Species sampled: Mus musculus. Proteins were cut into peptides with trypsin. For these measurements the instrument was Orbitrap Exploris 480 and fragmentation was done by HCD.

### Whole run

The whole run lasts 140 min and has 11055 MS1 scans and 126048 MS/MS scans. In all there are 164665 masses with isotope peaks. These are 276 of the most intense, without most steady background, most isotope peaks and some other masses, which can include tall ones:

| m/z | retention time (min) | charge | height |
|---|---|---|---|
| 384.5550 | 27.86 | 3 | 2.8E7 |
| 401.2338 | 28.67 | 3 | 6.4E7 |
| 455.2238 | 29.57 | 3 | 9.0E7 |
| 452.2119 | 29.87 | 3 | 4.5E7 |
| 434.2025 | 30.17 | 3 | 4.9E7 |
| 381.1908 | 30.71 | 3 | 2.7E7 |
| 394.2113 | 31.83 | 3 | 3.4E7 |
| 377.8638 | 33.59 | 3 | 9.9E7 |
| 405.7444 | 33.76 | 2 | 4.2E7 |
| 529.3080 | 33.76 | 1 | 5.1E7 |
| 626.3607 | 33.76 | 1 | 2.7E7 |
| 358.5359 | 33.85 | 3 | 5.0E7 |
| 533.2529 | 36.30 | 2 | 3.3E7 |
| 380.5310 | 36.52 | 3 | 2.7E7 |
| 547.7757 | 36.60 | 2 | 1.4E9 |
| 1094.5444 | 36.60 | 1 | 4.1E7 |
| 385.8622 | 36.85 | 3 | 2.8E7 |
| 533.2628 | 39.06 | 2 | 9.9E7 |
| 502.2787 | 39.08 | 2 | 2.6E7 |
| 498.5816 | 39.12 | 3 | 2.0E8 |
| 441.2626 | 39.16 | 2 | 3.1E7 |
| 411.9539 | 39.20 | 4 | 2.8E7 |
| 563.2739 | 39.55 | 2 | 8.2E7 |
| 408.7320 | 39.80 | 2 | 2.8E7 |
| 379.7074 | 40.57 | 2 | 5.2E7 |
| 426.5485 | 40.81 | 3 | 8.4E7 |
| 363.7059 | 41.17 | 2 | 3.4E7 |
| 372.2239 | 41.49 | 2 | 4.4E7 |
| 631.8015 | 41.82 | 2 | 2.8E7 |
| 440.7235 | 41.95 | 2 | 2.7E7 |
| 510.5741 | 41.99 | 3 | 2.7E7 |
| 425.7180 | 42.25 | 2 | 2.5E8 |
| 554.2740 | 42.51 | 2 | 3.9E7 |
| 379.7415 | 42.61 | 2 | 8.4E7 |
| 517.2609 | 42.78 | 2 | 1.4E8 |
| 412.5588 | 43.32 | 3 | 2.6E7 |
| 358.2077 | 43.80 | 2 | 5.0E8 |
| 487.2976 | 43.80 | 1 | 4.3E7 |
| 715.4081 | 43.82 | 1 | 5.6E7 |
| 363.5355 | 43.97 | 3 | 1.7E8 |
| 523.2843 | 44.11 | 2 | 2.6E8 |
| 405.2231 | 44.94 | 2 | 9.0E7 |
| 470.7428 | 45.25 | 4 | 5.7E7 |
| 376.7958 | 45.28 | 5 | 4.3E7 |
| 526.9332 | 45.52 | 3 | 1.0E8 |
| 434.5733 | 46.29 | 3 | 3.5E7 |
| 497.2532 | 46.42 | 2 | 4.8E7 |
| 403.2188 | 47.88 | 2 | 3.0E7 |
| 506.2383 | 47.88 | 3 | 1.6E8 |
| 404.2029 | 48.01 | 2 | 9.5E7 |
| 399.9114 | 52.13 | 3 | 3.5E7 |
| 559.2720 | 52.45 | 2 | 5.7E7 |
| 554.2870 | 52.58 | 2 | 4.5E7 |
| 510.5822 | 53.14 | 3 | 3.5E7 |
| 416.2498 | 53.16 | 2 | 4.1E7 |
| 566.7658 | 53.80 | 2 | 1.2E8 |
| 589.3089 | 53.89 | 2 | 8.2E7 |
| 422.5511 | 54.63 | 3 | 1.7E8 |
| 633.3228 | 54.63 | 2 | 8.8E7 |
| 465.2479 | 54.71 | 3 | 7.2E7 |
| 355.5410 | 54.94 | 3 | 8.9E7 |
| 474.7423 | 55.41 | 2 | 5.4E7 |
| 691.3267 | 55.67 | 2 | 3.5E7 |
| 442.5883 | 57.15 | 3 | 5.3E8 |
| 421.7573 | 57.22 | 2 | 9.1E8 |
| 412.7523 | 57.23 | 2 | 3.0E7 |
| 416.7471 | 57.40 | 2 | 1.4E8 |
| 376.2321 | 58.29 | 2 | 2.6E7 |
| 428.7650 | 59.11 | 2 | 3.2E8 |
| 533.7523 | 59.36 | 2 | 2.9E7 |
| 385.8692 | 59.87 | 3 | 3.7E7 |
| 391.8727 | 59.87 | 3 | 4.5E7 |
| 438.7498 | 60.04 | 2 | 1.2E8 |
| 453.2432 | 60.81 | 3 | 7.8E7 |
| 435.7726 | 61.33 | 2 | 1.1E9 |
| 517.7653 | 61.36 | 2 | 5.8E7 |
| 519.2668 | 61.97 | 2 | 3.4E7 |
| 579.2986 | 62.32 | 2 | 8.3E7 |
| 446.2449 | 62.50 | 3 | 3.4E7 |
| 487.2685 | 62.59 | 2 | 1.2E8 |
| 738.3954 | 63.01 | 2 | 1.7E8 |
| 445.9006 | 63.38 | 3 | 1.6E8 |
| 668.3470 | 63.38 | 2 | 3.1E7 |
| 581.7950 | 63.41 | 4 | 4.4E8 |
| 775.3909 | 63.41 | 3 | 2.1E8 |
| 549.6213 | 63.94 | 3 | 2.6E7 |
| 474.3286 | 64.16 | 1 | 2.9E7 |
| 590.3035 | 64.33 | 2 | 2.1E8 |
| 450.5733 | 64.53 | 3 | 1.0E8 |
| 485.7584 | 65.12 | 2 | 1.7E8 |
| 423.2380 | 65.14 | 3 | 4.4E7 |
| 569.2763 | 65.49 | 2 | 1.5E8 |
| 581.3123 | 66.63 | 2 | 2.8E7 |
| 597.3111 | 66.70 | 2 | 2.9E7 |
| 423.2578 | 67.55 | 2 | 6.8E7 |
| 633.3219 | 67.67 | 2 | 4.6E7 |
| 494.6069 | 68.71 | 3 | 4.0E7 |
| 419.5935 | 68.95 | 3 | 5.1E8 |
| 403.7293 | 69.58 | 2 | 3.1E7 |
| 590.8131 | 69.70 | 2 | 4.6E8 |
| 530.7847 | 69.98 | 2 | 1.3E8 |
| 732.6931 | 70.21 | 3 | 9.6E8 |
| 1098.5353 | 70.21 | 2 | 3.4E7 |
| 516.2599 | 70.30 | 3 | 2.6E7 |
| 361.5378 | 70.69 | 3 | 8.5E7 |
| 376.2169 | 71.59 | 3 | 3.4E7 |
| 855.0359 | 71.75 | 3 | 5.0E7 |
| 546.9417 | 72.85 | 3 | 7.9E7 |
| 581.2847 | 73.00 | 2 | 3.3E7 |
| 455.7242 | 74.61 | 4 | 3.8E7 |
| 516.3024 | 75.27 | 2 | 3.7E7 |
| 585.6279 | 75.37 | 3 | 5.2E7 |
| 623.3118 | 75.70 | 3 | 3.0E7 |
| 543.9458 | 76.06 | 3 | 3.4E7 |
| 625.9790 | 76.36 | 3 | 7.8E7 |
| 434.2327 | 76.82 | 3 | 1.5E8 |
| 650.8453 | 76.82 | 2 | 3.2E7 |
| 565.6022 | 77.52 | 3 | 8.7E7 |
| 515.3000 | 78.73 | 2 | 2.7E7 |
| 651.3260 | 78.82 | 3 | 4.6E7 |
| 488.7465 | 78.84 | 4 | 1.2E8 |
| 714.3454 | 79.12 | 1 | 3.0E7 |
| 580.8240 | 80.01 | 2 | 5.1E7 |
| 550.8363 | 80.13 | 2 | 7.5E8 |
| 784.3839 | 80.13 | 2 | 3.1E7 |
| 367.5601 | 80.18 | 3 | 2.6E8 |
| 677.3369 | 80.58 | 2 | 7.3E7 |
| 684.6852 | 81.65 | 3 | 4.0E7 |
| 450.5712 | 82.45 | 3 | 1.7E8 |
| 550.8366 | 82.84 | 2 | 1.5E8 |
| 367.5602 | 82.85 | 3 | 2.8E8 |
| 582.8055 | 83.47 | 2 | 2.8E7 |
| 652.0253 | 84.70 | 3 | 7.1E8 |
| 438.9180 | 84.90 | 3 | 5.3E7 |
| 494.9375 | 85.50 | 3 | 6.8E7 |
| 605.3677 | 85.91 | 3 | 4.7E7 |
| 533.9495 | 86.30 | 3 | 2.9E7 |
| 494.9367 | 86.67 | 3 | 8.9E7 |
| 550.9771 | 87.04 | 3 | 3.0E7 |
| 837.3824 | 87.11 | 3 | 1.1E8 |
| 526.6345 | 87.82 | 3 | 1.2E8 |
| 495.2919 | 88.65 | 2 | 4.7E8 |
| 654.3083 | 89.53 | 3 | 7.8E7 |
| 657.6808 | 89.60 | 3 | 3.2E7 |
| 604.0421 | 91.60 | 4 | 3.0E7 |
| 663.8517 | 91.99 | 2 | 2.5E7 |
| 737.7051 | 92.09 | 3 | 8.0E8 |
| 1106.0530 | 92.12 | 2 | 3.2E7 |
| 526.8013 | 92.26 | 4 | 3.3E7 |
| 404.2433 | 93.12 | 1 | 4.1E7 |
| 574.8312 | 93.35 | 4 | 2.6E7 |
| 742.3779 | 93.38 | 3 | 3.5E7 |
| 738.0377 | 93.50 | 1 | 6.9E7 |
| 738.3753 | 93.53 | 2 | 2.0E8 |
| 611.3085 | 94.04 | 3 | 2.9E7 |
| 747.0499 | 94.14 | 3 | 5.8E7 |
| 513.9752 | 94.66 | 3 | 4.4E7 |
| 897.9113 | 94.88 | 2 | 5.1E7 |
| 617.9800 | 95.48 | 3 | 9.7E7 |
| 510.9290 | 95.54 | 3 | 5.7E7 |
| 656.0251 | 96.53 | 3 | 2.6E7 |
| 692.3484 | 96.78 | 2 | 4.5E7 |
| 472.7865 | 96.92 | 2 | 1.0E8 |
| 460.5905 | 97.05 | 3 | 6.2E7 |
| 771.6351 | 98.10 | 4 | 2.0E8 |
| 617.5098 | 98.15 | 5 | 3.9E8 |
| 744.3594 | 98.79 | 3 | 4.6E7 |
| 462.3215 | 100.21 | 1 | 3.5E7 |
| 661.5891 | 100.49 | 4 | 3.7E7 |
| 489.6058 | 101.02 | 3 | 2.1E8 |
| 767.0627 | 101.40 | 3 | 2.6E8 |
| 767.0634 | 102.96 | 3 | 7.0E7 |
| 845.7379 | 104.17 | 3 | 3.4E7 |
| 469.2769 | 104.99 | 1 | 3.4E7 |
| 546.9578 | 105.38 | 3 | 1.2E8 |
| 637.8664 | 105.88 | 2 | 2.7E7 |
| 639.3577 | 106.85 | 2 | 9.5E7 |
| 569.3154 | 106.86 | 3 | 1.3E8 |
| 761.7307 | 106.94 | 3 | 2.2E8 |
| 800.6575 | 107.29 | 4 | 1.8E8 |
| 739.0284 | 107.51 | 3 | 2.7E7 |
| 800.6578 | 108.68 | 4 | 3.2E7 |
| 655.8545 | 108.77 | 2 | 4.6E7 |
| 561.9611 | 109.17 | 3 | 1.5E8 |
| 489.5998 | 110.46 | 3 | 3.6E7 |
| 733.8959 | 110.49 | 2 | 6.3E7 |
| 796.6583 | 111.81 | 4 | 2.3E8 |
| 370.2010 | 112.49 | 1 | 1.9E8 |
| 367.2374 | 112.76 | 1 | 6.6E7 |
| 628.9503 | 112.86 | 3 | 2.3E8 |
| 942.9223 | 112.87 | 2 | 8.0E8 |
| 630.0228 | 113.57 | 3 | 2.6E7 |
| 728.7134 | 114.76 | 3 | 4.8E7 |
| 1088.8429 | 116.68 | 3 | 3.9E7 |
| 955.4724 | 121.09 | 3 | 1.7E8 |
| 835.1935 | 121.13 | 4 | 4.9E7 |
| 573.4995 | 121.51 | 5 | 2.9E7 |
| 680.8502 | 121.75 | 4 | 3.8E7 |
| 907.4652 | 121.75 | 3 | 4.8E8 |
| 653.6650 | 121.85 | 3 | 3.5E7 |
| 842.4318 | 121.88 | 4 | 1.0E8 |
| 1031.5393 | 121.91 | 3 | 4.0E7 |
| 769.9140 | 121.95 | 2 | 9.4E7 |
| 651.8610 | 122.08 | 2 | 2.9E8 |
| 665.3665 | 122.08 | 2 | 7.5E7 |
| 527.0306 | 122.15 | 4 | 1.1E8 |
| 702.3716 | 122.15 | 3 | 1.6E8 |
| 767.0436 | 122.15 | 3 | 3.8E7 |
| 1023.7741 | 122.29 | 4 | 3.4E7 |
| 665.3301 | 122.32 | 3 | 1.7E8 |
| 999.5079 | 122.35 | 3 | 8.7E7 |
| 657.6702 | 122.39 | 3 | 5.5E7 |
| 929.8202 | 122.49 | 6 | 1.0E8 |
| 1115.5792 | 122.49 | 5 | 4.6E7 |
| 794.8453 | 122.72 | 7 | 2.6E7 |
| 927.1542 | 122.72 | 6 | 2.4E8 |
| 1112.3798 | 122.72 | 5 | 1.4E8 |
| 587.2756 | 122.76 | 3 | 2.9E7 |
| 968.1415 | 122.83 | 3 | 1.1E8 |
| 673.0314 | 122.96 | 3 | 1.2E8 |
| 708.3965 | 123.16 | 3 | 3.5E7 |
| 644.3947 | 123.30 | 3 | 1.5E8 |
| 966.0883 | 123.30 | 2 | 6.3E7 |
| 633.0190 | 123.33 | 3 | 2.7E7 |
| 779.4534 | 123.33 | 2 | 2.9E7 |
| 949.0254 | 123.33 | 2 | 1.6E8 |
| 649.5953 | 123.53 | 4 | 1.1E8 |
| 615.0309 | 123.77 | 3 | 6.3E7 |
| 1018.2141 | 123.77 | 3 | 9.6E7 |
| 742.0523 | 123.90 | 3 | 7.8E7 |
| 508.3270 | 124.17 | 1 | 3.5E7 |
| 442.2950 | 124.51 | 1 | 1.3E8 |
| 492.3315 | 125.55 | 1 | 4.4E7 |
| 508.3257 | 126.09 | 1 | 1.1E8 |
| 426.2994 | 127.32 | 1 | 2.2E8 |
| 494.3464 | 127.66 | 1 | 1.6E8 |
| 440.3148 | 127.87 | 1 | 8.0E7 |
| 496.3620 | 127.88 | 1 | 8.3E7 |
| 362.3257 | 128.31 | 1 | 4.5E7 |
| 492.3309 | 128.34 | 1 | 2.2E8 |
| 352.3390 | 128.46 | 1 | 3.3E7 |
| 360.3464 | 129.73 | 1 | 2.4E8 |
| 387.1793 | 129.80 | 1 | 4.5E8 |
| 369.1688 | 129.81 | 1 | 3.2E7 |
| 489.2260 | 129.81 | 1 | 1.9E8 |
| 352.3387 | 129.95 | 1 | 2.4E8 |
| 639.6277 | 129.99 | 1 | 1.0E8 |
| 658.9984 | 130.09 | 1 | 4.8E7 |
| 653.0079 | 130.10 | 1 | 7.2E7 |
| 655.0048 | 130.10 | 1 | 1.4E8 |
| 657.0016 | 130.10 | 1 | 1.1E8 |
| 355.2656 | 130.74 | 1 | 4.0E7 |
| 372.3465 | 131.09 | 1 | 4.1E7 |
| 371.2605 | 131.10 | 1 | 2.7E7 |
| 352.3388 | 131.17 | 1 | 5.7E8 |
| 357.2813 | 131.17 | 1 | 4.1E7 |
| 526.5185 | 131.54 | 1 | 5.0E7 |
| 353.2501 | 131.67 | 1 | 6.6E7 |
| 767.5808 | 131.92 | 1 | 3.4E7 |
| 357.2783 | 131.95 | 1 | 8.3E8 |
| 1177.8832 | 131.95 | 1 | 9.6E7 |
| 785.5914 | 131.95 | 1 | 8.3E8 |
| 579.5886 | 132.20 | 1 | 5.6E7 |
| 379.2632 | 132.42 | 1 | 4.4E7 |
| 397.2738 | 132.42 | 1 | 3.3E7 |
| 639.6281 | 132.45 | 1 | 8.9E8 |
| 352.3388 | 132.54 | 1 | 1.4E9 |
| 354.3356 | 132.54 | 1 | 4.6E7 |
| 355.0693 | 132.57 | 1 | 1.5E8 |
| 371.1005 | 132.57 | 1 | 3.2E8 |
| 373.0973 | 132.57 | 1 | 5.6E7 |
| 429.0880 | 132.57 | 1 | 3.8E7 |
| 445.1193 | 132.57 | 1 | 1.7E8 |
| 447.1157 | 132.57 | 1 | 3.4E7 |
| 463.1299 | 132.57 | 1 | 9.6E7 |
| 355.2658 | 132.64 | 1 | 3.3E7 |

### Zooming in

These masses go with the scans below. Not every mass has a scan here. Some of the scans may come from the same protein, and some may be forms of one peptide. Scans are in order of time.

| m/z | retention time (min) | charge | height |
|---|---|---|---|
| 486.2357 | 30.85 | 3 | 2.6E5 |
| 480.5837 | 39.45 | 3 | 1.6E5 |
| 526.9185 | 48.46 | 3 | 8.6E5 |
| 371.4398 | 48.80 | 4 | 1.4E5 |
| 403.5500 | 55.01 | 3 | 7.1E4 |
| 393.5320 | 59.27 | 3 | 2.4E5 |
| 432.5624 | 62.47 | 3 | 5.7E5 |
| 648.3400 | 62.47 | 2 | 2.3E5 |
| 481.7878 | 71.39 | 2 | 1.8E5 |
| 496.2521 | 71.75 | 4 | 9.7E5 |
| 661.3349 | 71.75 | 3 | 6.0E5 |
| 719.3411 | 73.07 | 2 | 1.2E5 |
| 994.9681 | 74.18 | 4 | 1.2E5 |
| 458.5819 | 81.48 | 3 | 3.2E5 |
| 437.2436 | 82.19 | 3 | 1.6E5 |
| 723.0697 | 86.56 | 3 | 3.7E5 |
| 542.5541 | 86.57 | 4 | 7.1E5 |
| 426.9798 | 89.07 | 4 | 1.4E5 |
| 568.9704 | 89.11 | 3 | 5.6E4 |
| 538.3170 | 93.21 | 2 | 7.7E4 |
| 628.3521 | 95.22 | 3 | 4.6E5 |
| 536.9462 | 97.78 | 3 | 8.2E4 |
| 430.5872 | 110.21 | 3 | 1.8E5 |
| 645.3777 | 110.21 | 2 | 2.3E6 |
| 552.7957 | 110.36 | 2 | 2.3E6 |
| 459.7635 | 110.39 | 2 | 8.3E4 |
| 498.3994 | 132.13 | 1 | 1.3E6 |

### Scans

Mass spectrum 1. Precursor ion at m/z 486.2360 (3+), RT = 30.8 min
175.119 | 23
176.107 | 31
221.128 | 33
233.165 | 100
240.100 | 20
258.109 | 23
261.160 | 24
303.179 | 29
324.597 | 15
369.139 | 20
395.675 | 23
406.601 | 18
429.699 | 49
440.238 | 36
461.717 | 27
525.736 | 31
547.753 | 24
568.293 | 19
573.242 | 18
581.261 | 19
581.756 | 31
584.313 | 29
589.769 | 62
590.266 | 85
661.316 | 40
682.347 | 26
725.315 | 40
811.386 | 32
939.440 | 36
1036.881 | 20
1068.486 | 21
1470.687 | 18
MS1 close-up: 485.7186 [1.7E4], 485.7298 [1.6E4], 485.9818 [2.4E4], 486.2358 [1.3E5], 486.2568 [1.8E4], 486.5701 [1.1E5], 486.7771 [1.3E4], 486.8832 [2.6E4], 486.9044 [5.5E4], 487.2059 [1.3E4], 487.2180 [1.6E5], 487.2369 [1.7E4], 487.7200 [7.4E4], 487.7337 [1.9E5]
Fragment annotation: 175.119 (y1 +R), 303.179 (y2 +Q), 440.238 (y3 +H), 568.293 (y4 +Q), 682.347 (y5 +N), 811.386 (y6 +E), 939.440 (y7 +Q), 1068.486 (y8 +E), 261.160 (b2 +FL), 461.717 (y7-NH3 2+), 525.736 (y8-H2O 2+), 589.769 (y9-H2O 2+), 590.266 (y9-NH3 2+), 233.165 (a2), 240.100 (int. QE-H2O), 258.109 (int. QE)
Suggested sequence: FLQEQENQHQR - firm
Source protein: Coiled-coil domain-containing protein 88B (Ccdc88b, Q4QRL3)

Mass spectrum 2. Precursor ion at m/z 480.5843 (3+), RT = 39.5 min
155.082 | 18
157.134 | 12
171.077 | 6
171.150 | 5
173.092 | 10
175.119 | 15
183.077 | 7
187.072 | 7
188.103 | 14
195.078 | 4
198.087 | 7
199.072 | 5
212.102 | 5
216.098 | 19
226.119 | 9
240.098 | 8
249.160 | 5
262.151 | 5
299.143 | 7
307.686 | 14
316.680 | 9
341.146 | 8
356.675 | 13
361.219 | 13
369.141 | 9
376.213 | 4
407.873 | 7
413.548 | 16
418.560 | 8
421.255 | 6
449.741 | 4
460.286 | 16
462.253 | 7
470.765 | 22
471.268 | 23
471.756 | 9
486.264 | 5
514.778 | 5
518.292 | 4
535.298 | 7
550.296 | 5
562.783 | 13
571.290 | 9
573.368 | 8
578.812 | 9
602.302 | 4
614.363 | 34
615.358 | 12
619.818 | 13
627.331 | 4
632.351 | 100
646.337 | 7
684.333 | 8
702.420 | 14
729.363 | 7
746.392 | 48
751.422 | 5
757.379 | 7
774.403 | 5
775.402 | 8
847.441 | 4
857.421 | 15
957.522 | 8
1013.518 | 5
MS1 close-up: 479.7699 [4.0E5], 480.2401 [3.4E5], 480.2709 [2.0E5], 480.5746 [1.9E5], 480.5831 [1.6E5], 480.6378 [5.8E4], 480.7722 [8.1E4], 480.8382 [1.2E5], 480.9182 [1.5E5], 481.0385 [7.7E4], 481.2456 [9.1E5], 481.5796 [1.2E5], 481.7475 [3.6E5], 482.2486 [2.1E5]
Fragment annotation: 175.119 (y1 +R), 262.151 (y2 +S), 632.351 (y6), 316.680 (y6 2+), 514.778 (y10 2+), 550.296 (y11 2+ +A), 578.812 (y12 2+ +G), 155.082 (b2 +GP), 341.146 (int. GEPG)
Suggested sequence: GPQGALGEPGKQGSR isolated at M+1 - fair
Source protein: Collagen alpha-2(VI) chain (Col6a2, Q02788), if the peptide is right

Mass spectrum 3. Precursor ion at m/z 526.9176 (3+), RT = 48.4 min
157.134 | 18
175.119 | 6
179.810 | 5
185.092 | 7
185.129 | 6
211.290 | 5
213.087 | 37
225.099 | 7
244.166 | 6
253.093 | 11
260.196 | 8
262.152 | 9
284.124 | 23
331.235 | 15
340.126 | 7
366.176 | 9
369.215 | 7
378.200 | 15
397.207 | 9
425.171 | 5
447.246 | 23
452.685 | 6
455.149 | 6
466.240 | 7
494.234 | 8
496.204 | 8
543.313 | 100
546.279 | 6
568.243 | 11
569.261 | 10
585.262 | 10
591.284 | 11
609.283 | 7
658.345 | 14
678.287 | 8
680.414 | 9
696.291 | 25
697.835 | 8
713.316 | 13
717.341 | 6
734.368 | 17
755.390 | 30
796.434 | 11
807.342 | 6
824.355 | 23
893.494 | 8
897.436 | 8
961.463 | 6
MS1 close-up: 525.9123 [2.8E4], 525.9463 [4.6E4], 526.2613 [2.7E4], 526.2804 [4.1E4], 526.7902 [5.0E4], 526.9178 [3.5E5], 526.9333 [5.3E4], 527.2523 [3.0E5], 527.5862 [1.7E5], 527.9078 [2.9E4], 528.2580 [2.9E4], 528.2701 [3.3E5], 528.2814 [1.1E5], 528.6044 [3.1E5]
Fragment annotation: 260.196 (y2 +IK), 331.235 (y3 +A), 543.313 (y5 +PD), 658.345 (y6 +D), 755.390 (y7 +P), 378.200 (y7 2+), 494.234 (b5), 696.291 (b7 +SD), 824.355 (b8 +Q), 717.341 (y13-NH3 2+), 678.287 (b7-H2O), 452.685 (b9-NH3 2+), 466.240 (a5), 157.134 (int. AL-CO), 185.092 (int. PD-CO), 185.129 (int. AL), 213.087 (int. PD), 225.099 (int. HS), 253.093 (int. DH), 284.124 (int. PDA), 340.126 (int. DHS), 366.176 (int. LDH), 397.207 (int. PDAI), 455.149 (int. DHSD), 496.204 (int. PDPDA), 609.283 (int. PDPDAI)
Suggested sequence: GALDHSDQPDPDAIK - firm
Source protein: CUGBP Elav-like family member 2 (Celf2, Q9Z0H4)

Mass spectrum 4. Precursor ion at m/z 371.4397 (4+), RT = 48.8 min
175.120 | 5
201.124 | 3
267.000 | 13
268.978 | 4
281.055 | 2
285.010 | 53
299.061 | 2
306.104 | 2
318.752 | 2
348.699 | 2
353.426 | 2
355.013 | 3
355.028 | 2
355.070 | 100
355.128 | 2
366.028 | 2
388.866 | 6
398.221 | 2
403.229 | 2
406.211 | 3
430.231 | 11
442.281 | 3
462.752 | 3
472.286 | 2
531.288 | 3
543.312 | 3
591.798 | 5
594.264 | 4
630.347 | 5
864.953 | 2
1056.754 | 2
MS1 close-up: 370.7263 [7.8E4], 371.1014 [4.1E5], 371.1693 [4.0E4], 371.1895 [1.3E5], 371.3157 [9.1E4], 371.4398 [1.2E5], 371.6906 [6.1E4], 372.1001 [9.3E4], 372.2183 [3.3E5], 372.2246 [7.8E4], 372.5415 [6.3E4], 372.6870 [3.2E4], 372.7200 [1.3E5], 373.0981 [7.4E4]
Fragment annotation: 175.120 (y1 +R), 403.229 (y3 +VE), 348.699 (y5 2+ +RH), 406.211 (y6 2+ +D), 462.752 (y7 2+ +I), 591.798 (y9 2+ +EE)
Suggested sequence: EGIEEIDRHVER isolated at M+1 - good
Source protein: Pre-mRNA-splicing factor 38B (Prpf38b, Q80SY5)

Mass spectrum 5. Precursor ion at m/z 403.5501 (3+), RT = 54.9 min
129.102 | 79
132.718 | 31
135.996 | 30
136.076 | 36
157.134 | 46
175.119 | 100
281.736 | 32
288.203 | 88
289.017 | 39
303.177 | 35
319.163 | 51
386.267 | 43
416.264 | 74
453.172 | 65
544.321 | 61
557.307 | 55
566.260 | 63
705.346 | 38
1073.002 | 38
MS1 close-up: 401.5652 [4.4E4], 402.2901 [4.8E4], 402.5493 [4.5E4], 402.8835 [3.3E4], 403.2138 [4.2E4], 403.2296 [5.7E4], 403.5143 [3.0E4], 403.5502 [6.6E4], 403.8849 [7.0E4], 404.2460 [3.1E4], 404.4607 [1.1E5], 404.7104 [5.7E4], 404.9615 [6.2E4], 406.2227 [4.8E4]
Fragment annotation: 175.119 (y1 +R), 303.177 (y2 +Q), 416.264 (y3 +L), 544.321 (y4 +Q), 453.172 (b4), 566.260 (b5 +L)
Suggested sequence: DHEALVQLQR - firm
Source protein: Coiled-coil domain-containing protein 88B (Ccdc88b, Q4QRL3)

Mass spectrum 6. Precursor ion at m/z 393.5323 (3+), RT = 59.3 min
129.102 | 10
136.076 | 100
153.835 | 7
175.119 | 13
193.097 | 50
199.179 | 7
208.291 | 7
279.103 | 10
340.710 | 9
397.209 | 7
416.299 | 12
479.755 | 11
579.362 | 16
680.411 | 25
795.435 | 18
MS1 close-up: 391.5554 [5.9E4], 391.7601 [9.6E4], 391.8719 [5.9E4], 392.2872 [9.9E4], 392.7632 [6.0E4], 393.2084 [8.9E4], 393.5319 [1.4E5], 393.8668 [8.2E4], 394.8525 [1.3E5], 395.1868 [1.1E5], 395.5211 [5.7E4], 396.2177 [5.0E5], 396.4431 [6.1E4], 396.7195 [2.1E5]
Fragment annotation: 175.119 (y1 +R), 416.299 (y3 +LK), 579.362 (y4 +Y), 680.411 (y5 +T), 340.710 (y5 2+), 795.435 (y6 +D), 479.755 (y7 2+ +Y), 193.097 (a2), 136.076 (immonium Y)
Suggested sequence: GYYDTYLKR - firm
Source protein: 5-formyltetrahydrofolate cyclo-ligase (Mthfs, Q9D110)

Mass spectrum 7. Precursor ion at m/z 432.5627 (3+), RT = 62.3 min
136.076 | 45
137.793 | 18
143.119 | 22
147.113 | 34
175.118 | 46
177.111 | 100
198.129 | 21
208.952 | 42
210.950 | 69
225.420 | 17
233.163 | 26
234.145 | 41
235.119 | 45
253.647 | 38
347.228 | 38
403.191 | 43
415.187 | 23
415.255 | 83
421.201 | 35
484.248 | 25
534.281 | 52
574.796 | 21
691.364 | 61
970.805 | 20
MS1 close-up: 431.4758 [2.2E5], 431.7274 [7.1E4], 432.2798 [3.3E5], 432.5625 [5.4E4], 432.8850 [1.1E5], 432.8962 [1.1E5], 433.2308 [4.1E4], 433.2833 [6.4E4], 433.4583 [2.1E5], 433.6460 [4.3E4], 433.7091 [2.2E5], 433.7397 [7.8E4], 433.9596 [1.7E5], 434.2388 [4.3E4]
Fragment annotation: 147.113 (y1 +K), 234.145 (y2 +S), 347.228 (y3 +L), 691.364 (y7), 235.119 (b2 +HP), 421.201 (b3 +W), 534.281 (b4 +I), 403.191 (b3-H2O)
Suggested sequence: HPWIAGDTALSK - firm
Source protein: Calcium/calmodulin-dependent protein kinase type 1D (Camk1d, Q8BW96)

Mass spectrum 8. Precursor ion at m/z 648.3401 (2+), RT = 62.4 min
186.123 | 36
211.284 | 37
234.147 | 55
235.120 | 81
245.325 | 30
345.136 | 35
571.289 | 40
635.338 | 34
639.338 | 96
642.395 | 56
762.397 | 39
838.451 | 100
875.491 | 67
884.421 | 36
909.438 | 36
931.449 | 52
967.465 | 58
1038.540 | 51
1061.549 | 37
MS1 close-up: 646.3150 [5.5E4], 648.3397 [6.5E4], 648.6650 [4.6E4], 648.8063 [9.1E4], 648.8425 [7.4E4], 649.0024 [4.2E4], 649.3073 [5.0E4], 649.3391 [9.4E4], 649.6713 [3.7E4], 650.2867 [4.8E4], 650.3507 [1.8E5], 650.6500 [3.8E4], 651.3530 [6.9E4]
Fragment annotation: 234.147 (y2 +SK), 762.397 (y8), 875.491 (y9 +I), 1061.549 (y10 +W), 235.120 (b2 +HP), 571.289 (y11-NH3 2+), 931.449 (b9-H2O), 639.338 (precursor-H2O 2+)
Suggested sequence: HPWIAGDTALSK - good
Source protein: Calcium/calmodulin-dependent protein kinase type 1D (Camk1d, Q8BW96)

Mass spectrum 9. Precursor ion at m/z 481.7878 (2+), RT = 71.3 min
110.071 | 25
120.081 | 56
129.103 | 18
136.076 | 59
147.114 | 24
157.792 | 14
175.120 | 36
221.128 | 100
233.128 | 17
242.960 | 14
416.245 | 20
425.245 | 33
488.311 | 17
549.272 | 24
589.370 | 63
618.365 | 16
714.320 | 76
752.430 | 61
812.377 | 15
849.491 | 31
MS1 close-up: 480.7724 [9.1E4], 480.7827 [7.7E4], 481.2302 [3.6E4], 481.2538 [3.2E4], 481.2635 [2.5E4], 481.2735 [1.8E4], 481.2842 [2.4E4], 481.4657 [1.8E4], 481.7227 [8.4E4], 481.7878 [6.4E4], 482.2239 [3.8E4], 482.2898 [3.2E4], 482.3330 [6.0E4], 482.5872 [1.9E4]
Fragment annotation: 175.120 (y1 +R), 488.311 (y4 +TVL), 589.370 (y5 +T), 752.430 (y6 +Y), 849.491 (y7 +P), 425.245 (y7 2+), 416.245 (y7-H2O 2+), 136.076 (immonium Y)
Suggested sequence: IPYTTVLR - good
Source protein: FACT complex subunit SSRP1 (Ssrp1, Q08943)

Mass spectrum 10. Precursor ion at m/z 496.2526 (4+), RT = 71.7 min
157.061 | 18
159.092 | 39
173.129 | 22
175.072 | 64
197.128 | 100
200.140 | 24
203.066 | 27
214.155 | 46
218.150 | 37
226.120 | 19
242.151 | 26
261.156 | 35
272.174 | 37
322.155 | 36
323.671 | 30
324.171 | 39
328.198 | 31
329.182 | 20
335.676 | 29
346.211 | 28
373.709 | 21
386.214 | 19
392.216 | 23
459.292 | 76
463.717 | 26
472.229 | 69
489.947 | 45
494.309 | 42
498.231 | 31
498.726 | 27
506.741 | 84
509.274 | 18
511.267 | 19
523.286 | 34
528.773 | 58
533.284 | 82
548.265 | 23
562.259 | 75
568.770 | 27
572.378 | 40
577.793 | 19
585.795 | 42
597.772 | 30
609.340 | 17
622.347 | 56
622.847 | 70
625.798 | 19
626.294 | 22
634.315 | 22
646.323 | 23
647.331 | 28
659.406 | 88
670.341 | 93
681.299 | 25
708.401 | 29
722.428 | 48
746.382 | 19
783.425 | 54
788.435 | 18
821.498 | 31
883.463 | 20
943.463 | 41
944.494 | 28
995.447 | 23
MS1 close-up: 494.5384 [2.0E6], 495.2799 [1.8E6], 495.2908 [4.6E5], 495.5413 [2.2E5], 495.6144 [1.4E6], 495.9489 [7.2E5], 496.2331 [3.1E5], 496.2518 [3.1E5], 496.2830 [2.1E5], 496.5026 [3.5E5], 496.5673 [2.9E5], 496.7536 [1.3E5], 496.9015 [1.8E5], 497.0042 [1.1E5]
Fragment annotation: 218.150 (y2 +AK), 346.211 (y3 +Q), 459.292 (y4 +L), 572.378 (y5 +L), 659.406 (y6 +S), 681.299 (b5), 995.447 (b9), 498.231 (b9 2+), 562.259 (b10 2+ +Q), 597.772 (b11 2+ +A), 200.140 (y2-H2O), 328.198 (y3-H2O), 329.182 (y3-NH3), 386.214 (y7-NH3 2+), 322.155 (a2), 159.092 (immonium W)
Suggested sequence: WYHGHISGGQAESLLQAK - firm
Source protein: Tyrosine-protein phosphatase non-receptor type 6 (Ptpn6, P29351)

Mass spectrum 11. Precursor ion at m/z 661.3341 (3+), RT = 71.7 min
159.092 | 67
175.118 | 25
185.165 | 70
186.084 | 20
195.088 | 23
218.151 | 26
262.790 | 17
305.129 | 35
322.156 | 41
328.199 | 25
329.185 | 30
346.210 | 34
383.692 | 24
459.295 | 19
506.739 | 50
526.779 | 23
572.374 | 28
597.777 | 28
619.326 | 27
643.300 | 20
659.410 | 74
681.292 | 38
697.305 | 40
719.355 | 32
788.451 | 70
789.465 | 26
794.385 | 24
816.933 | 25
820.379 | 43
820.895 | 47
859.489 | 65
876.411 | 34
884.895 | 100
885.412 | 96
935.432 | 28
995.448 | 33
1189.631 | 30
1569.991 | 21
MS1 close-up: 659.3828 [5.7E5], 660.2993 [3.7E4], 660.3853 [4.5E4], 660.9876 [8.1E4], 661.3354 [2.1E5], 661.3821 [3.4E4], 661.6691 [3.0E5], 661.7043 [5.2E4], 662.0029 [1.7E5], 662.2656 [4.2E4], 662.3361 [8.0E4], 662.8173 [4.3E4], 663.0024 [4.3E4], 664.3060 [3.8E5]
Same neutral mass as scan 10, in a different charge state and at about the same time. The peaks in common include scan 10's b5, b9, b11 2+, y2, y3, y4, y5 and y6.
Fragment annotation: 218.151 (y2 +AK), 346.210 (y3 +Q), 459.295 (y4 +L), 572.374 (y5 +L), 659.410 (y6 +S), 788.451 (y7 +E), 859.489 (y8 +A), 816.933 (y16 2+), 681.292 (b5), 794.385 (b6 +I), 995.448 (b9 +SGG), 597.777 (b11 2+ +QA), 328.199 (y3-H2O), 329.185 (y3-NH3), 697.305 (b13-NH3 2+), 322.156 (a2), 195.088 (int. HG), 159.092 (immonium W)
Suggested sequence: WYHGHISGGQAESLLQAK - firm
Source protein: Tyrosine-protein phosphatase non-receptor type 6 (Ptpn6, P29351)

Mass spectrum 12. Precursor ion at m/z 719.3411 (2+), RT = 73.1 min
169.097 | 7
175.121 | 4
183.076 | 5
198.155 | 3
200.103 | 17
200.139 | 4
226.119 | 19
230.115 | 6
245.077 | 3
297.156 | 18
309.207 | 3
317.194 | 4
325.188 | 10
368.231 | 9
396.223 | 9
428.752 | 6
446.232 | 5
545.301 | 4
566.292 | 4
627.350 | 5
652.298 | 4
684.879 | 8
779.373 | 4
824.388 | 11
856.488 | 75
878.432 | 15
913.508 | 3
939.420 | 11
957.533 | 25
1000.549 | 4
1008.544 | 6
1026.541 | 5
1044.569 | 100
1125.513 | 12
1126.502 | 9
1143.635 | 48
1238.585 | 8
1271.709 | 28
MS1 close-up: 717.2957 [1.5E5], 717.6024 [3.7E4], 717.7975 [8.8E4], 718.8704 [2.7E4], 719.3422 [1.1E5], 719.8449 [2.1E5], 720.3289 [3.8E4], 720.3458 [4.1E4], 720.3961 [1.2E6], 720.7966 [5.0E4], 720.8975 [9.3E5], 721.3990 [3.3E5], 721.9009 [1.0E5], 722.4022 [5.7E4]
Fragment annotation: 652.298 (y5), 824.388 (y7 +TA), 939.420 (y8 +D), 1125.513 (y9 +W), 1238.585 (y10 +I), 200.103 (b2 +AQ), 183.076 (b2-NH3)
Suggested sequence: AQIWDTAGQERY - good
Source protein: Ras-related protein Rab-11B (Rab11b, P46638) (or a close relative)

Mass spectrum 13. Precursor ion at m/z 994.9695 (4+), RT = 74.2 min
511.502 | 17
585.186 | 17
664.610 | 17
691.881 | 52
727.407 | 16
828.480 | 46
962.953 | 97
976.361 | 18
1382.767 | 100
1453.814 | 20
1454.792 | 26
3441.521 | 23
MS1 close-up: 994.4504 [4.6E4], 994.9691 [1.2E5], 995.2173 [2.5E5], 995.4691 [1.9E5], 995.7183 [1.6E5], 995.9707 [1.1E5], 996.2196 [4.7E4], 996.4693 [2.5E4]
Fragment annotation: 828.480 (y7), 1382.767 (y12), 691.881 (y12 2+), 1453.814 (y13 +A), 727.407 (y13 2+), 976.361 (b8)
Suggested sequence: SEMENQEQIEESKEQESSSGGSLAPTVQEPKDVLEK - tentative
Source protein: Protein disulfide-isomerase TMX3 (Tmx3, Q8BXZ1), if the peptide is right

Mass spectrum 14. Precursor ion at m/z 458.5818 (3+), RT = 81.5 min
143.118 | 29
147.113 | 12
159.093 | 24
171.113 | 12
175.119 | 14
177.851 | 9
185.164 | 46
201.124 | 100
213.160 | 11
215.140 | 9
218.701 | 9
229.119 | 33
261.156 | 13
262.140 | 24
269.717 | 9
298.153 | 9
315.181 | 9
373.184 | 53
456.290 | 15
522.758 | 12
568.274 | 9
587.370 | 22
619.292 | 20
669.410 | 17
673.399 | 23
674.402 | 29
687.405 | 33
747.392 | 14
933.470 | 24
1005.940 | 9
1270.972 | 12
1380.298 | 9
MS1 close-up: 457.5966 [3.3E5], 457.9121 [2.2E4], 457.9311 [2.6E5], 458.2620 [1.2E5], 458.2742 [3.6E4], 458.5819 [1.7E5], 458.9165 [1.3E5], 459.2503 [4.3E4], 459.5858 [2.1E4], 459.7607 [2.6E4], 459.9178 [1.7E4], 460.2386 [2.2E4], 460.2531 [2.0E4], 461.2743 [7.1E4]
Fragment annotation: 147.113 (y1 +K), 262.140 (y2 +D), 619.292 (y5 +LED), 747.392 (y6 +K), 933.470 (y7 +W), 213.160 (b2 +LV), 522.758 (y8-H2O 2+), 185.164 (a2), 159.093 (immonium W)
Suggested sequence: LVVEWKLEDDK - firm
Source protein: NPC intracellular cholesterol transporter 2 (Npc2, Q9Z0J0)

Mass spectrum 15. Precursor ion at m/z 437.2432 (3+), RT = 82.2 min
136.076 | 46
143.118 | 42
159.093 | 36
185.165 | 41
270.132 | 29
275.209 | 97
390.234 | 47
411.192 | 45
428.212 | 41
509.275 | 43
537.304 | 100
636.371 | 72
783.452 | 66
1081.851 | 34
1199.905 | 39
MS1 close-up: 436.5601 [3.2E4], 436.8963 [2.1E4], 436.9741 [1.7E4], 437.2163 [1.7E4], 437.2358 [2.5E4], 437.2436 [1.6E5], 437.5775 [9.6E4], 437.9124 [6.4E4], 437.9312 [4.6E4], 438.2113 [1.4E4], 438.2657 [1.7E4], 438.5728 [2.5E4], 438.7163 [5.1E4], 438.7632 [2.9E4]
Fragment annotation: 275.209 (y2 +KK), 390.234 (y3 +D), 537.304 (y4 +F), 636.371 (y5 +V), 783.452 (y6 +F), 428.212 (b4), 411.192 (b4-NH3), 509.275 (b5-H2O)
Suggested sequence: QEVAVFVFDKK - firm
Source protein: SCY1-like protein 2 (Scyl2, Q8CFE4)

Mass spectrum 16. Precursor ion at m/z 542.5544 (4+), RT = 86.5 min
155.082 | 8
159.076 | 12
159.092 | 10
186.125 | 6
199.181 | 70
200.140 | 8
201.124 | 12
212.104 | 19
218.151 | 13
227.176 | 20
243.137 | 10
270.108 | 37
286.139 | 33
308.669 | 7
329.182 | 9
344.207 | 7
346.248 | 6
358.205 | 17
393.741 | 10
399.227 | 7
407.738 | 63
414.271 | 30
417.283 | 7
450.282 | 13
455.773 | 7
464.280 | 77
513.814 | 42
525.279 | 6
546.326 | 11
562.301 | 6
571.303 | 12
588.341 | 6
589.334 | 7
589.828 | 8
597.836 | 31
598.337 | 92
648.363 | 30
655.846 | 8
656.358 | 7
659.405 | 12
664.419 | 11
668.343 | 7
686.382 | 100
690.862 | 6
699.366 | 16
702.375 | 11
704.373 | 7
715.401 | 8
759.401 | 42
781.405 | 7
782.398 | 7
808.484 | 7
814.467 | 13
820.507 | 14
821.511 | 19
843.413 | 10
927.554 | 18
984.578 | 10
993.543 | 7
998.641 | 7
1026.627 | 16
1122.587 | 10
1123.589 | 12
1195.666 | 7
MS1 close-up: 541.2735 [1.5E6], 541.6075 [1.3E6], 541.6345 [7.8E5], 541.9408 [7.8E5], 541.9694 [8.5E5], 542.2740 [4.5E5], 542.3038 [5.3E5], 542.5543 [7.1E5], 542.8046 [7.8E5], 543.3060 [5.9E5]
Fragment annotation: 218.151 (y2 +AK), 588.341 (y5 +QLE), 702.375 (y6 +N), 759.401 (y7 +G), 571.303 (y11 2+), 308.669 (b5 2+), 715.401 (b6 +V), 358.205 (b6 2+), 814.467 (b7 +V), 407.738 (b7 2+), 927.554 (b8 +L), 464.280 (b8 2+), 1026.627 (b9 +V), 513.814 (b9 2+), 648.363 (b12 2+ +PGD), 200.140 (y2-H2O), 201.124 (y2-NH3), 329.182 (y3-H2O), 1123.589 (y11-H2O), 399.227 (b7-NH3 2+), 455.773 (b8-NH3 2+), 270.108 (int. PGD), 286.139 (int. GDL)
Suggested sequence: QRHPPVVLVPGDLGNQLEAK - firm
Source protein: Lysosomal phospholipase A and acyltransferase (Pla2g15, Q8VEB4)

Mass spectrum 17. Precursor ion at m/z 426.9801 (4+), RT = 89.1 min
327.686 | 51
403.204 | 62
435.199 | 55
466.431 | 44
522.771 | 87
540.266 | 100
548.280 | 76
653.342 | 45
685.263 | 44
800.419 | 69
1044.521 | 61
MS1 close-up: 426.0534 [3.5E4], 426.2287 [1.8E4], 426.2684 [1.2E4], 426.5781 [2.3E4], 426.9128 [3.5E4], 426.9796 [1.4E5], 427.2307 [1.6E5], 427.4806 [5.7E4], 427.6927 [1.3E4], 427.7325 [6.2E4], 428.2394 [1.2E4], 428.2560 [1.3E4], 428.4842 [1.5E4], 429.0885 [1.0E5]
Fragment annotation: 403.204 (y3 +NNR), 540.266 (y4 +H), 653.342 (y5 +L), 800.419 (y6 +F), 1044.521 (y8 +PF), 522.771 (y8 2+), 548.280 (b5), 435.199 (int. PAEH)
Suggested sequence: LPAEHIPFFLHNNR - good
Source protein: EGF domain-specific O-linked N-acetylglucosamine transferase (Eogt, Q8BYW9)

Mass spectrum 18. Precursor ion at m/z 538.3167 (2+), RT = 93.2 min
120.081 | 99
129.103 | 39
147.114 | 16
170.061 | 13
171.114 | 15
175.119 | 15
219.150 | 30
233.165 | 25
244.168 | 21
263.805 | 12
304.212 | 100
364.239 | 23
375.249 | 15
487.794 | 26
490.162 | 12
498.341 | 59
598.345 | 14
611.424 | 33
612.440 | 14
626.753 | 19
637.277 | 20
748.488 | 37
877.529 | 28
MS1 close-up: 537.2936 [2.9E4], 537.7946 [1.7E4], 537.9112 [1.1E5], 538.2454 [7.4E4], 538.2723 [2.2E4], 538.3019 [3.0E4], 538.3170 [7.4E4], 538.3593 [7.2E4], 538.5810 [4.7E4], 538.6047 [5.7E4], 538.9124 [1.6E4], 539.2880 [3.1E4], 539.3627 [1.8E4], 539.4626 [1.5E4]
Fragment annotation: none
Suggested sequence: unassigned

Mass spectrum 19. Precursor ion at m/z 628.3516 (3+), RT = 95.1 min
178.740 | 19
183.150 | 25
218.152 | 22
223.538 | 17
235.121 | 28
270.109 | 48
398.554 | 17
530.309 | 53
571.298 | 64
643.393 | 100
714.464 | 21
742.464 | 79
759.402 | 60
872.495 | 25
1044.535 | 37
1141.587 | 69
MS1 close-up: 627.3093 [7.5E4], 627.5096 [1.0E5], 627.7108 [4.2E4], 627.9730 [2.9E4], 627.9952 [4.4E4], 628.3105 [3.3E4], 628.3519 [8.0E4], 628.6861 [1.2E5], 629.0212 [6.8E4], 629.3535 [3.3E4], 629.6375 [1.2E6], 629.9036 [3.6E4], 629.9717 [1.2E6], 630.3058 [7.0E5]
Against scan 16, this peptide measures about 284.16 Da lighter. Shared peaks include scan 16's y2, y7 and y11 2+. Moved by the same mass: scan 16's b7 to 530.309 (b5 here), b8 to 643.393 (b6 here), b9 to 742.464 (b7 here).
Fragment annotation: 218.152 (y2 +AK), 759.402 (y7), 872.495 (y8 +L), 1044.535 (y10 +GD), 1141.587 (y11 +P), 571.298 (y11 2+), 235.121 (b2 +HP), 530.309 (b5 +PVV), 643.393 (b6 +L), 742.464 (b7 +V), 714.464 (a7), 270.109 (int. PGD)
Suggested sequence: HPPVVLVPGDLGNQLEAK - good
Source protein: Lysosomal phospholipase A and acyltransferase (Pla2g15, Q8VEB4)

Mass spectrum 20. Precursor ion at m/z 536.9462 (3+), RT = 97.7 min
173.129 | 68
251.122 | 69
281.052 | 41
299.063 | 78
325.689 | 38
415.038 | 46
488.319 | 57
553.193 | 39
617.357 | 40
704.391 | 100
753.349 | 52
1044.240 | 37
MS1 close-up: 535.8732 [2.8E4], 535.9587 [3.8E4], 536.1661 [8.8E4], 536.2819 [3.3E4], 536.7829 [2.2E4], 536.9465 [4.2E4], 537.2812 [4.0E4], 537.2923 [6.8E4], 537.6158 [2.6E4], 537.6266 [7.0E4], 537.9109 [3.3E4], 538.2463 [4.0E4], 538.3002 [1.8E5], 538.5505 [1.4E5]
Fragment annotation: 488.319 (y4), 617.357 (y5 +E), 704.391 (y6 +S), 173.129 (a2)
Suggested sequence: SLQYGEQVSEILSR - tentative
Source protein: DnaJ heat shock protein family (Hsp40) member C13 (Dnajc13, D4AFX7), if the peptide is right

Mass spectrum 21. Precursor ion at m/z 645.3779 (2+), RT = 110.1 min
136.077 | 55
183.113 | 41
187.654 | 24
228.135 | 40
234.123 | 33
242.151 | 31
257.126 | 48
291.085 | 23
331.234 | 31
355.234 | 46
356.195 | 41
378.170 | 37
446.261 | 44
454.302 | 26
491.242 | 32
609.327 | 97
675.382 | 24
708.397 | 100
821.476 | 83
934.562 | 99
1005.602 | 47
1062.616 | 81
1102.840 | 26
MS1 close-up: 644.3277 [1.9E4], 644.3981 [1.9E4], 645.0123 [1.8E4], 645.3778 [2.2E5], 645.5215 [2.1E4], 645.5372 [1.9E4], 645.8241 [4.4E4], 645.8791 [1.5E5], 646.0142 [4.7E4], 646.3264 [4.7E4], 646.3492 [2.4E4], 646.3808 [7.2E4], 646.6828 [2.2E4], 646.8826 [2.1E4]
Fragment annotation: 331.234 (y3 +IAK), 446.261 (y4 +D), 609.327 (y5 +Y), 708.397 (y6 +V), 821.476 (y7 +L), 934.562 (y8 +L), 1005.602 (y9 +A), 1062.616 (y10 +G), 228.135 (b3 +GAV), 356.195 (b5 +GA), 242.151 (int. GAL), 355.234 (int. GALL), 378.170 (int. VYD), 136.077 (immonium Y)
Suggested sequence: GAVGALLVYDIAK - firm
Source protein: Ras-related protein Rab-11B (Rab11b, P46638) (or a close relative)

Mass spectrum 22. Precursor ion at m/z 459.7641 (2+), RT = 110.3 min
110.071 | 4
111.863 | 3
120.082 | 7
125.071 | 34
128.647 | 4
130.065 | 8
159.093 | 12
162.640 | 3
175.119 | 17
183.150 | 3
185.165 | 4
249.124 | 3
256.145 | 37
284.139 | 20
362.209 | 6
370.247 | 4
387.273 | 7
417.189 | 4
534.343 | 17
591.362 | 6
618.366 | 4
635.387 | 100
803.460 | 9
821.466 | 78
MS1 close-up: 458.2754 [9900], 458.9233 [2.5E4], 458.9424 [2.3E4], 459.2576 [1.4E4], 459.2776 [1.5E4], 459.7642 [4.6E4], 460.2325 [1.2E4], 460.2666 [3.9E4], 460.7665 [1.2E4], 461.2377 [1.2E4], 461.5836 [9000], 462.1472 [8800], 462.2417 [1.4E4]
Fragment annotation: 175.119 (y1 +R), 387.273 (y3 +LV), 534.343 (y4 +F), 635.387 (y5 +T), 821.466 (y6 +W), 284.139 (b2 +PW), 370.247 (y3-NH3), 618.366 (y5-NH3), 803.460 (y6-H2O), 256.145 (a2), 249.124 (int. TF), 362.209 (int. TFL), 120.082 (immonium F), 159.093 (immonium W)
Suggested sequence: PWTFLVR - firm
Source protein: Tyrosine-protein phosphatase non-receptor type 6 (Ptpn6, P29351)

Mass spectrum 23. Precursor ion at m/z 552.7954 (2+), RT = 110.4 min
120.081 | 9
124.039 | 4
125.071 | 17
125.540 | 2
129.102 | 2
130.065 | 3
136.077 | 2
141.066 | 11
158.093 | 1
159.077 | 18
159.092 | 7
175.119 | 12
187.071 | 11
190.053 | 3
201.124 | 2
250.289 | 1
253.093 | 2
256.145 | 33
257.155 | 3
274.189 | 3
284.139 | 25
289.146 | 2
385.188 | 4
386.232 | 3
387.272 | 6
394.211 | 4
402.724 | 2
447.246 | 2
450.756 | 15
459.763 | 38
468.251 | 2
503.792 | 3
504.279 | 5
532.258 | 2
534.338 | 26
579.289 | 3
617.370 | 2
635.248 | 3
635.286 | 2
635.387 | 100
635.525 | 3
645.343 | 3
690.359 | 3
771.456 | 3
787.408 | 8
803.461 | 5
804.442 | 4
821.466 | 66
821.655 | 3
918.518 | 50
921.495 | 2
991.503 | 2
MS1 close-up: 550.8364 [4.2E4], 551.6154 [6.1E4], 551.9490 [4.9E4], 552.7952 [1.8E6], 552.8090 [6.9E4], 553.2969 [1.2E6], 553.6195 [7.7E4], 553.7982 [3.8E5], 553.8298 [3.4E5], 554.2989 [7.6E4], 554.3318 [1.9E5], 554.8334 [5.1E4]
Against scan 22, this peptide measures about 186.06 Da heavier. The two peak together, so the shorter may have broken off the longer in the ion source. Recurring here: scan 22's y1, y3, y4, y5 and y6.
Fragment annotation: 175.119 (y1 +R), 274.189 (y2 +V), 387.272 (y3 +L), 534.338 (y4 +F), 635.387 (y5 +T), 821.466 (y6 +W), 918.518 (y7 +P), 459.763 (y7 2+), 187.071 (b2 +GE), 158.093 (y1-NH3), 803.461 (y6-H2O), 804.442 (y6-NH3), 402.724 (y6-NH3 2+), 450.756 (y7-H2O 2+), 159.077 (a2), 256.145 (int. PW-CO), 284.139 (int. PW), 385.188 (int. PWT), 532.258 (int. PWTF), 645.343 (int. PWTFL), 120.081 (immonium F), 159.092 (immonium W)
Suggested sequence: GEPWTFLVR - firm
Source protein: Tyrosine-protein phosphatase non-receptor type 6 (Ptpn6, P29351)

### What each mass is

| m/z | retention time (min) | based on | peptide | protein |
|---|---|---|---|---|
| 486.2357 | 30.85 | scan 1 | FLQEQENQHQR | Ccdc88b |
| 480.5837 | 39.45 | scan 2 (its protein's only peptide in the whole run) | GPQGALGEPGKQGSR isolated at M+1 (uncertain) | Col6a2, if the peptide is right (rests on one peptide) |
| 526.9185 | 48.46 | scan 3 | GALDHSDQPDPDAIK | Celf2 |
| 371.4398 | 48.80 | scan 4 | EGIEEIDRHVER isolated at M+1 | Prpf38b |
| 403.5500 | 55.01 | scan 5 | DHEALVQLQR | Ccdc88b |
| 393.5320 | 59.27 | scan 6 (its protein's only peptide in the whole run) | GYYDTYLKR | Mthfs (rests on one peptide) |
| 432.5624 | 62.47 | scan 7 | HPWIAGDTALSK | Camk1d |
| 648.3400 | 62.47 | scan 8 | HPWIAGDTALSK | Camk1d |
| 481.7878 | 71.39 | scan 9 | IPYTTVLR | Ssrp1 |
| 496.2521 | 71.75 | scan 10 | WYHGHISGGQAESLLQAK | Ptpn6 |
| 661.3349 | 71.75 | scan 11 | WYHGHISGGQAESLLQAK | Ptpn6 |
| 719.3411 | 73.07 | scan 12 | AQIWDTAGQERY | Rab11b (or a close relative) |
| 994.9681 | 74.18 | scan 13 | SEMENQEQIEESKEQESSSGGSLAPTVQEPKDVLEK (uncertain) | Tmx3, if the peptide is right |
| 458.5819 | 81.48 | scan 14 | LVVEWKLEDDK | Npc2 |
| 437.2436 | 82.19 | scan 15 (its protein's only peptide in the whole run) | QEVAVFVFDKK | Scyl2 (rests on one peptide) |
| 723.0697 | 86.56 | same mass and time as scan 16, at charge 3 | QRHPPVVLVPGDLGNQLEAK | Pla2g15 |
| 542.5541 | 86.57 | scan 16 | QRHPPVVLVPGDLGNQLEAK | Pla2g15 |
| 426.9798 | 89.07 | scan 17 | LPAEHIPFFLHNNR | Eogt |
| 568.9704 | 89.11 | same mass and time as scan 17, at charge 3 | LPAEHIPFFLHNNR | Eogt |
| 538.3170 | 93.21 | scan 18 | unknown | - |
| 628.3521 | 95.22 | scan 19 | HPPVVLVPGDLGNQLEAK | Pla2g15 |
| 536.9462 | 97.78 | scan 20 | SLQYGEQVSEILSR (uncertain) | Dnajc13, if the peptide is right |
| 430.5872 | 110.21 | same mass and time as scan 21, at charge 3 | GAVGALLVYDIAK | Rab11b (or a close relative) |
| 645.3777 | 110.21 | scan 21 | GAVGALLVYDIAK | Rab11b (or a close relative) |
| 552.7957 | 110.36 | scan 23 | GEPWTFLVR | Ptpn6 |
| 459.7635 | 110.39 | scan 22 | PWTFLVR | Ptpn6 |
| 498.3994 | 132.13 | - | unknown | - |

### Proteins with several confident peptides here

- Scans 1 and 5: 2 peptides of Coiled-coil domain-containing protein 88B (Ccdc88b, Q4QRL3). These scans cover residues 910-920 and 1082-1091 of its 1481 residues.
- Scans 10, 11, 22 and 23: 3 peptides of Tyrosine-protein phosphatase non-receptor type 6 (Ptpn6, P29351). These scans cover residues 110-136 of its 595 residues.
- Scans 12 and 21: 2 peptides of Ras-related protein Rab-11B (Rab11b, P46638). These scans cover residues 62-73 and 83-95 of its 218 residues. Each could also come from a close relative.
- Scans 16 and 19: 2 peptides of Lysosomal phospholipase A and acyltransferase (Pla2g15, Q8VEB4). These scans cover residues 35-54 of its 412 residues.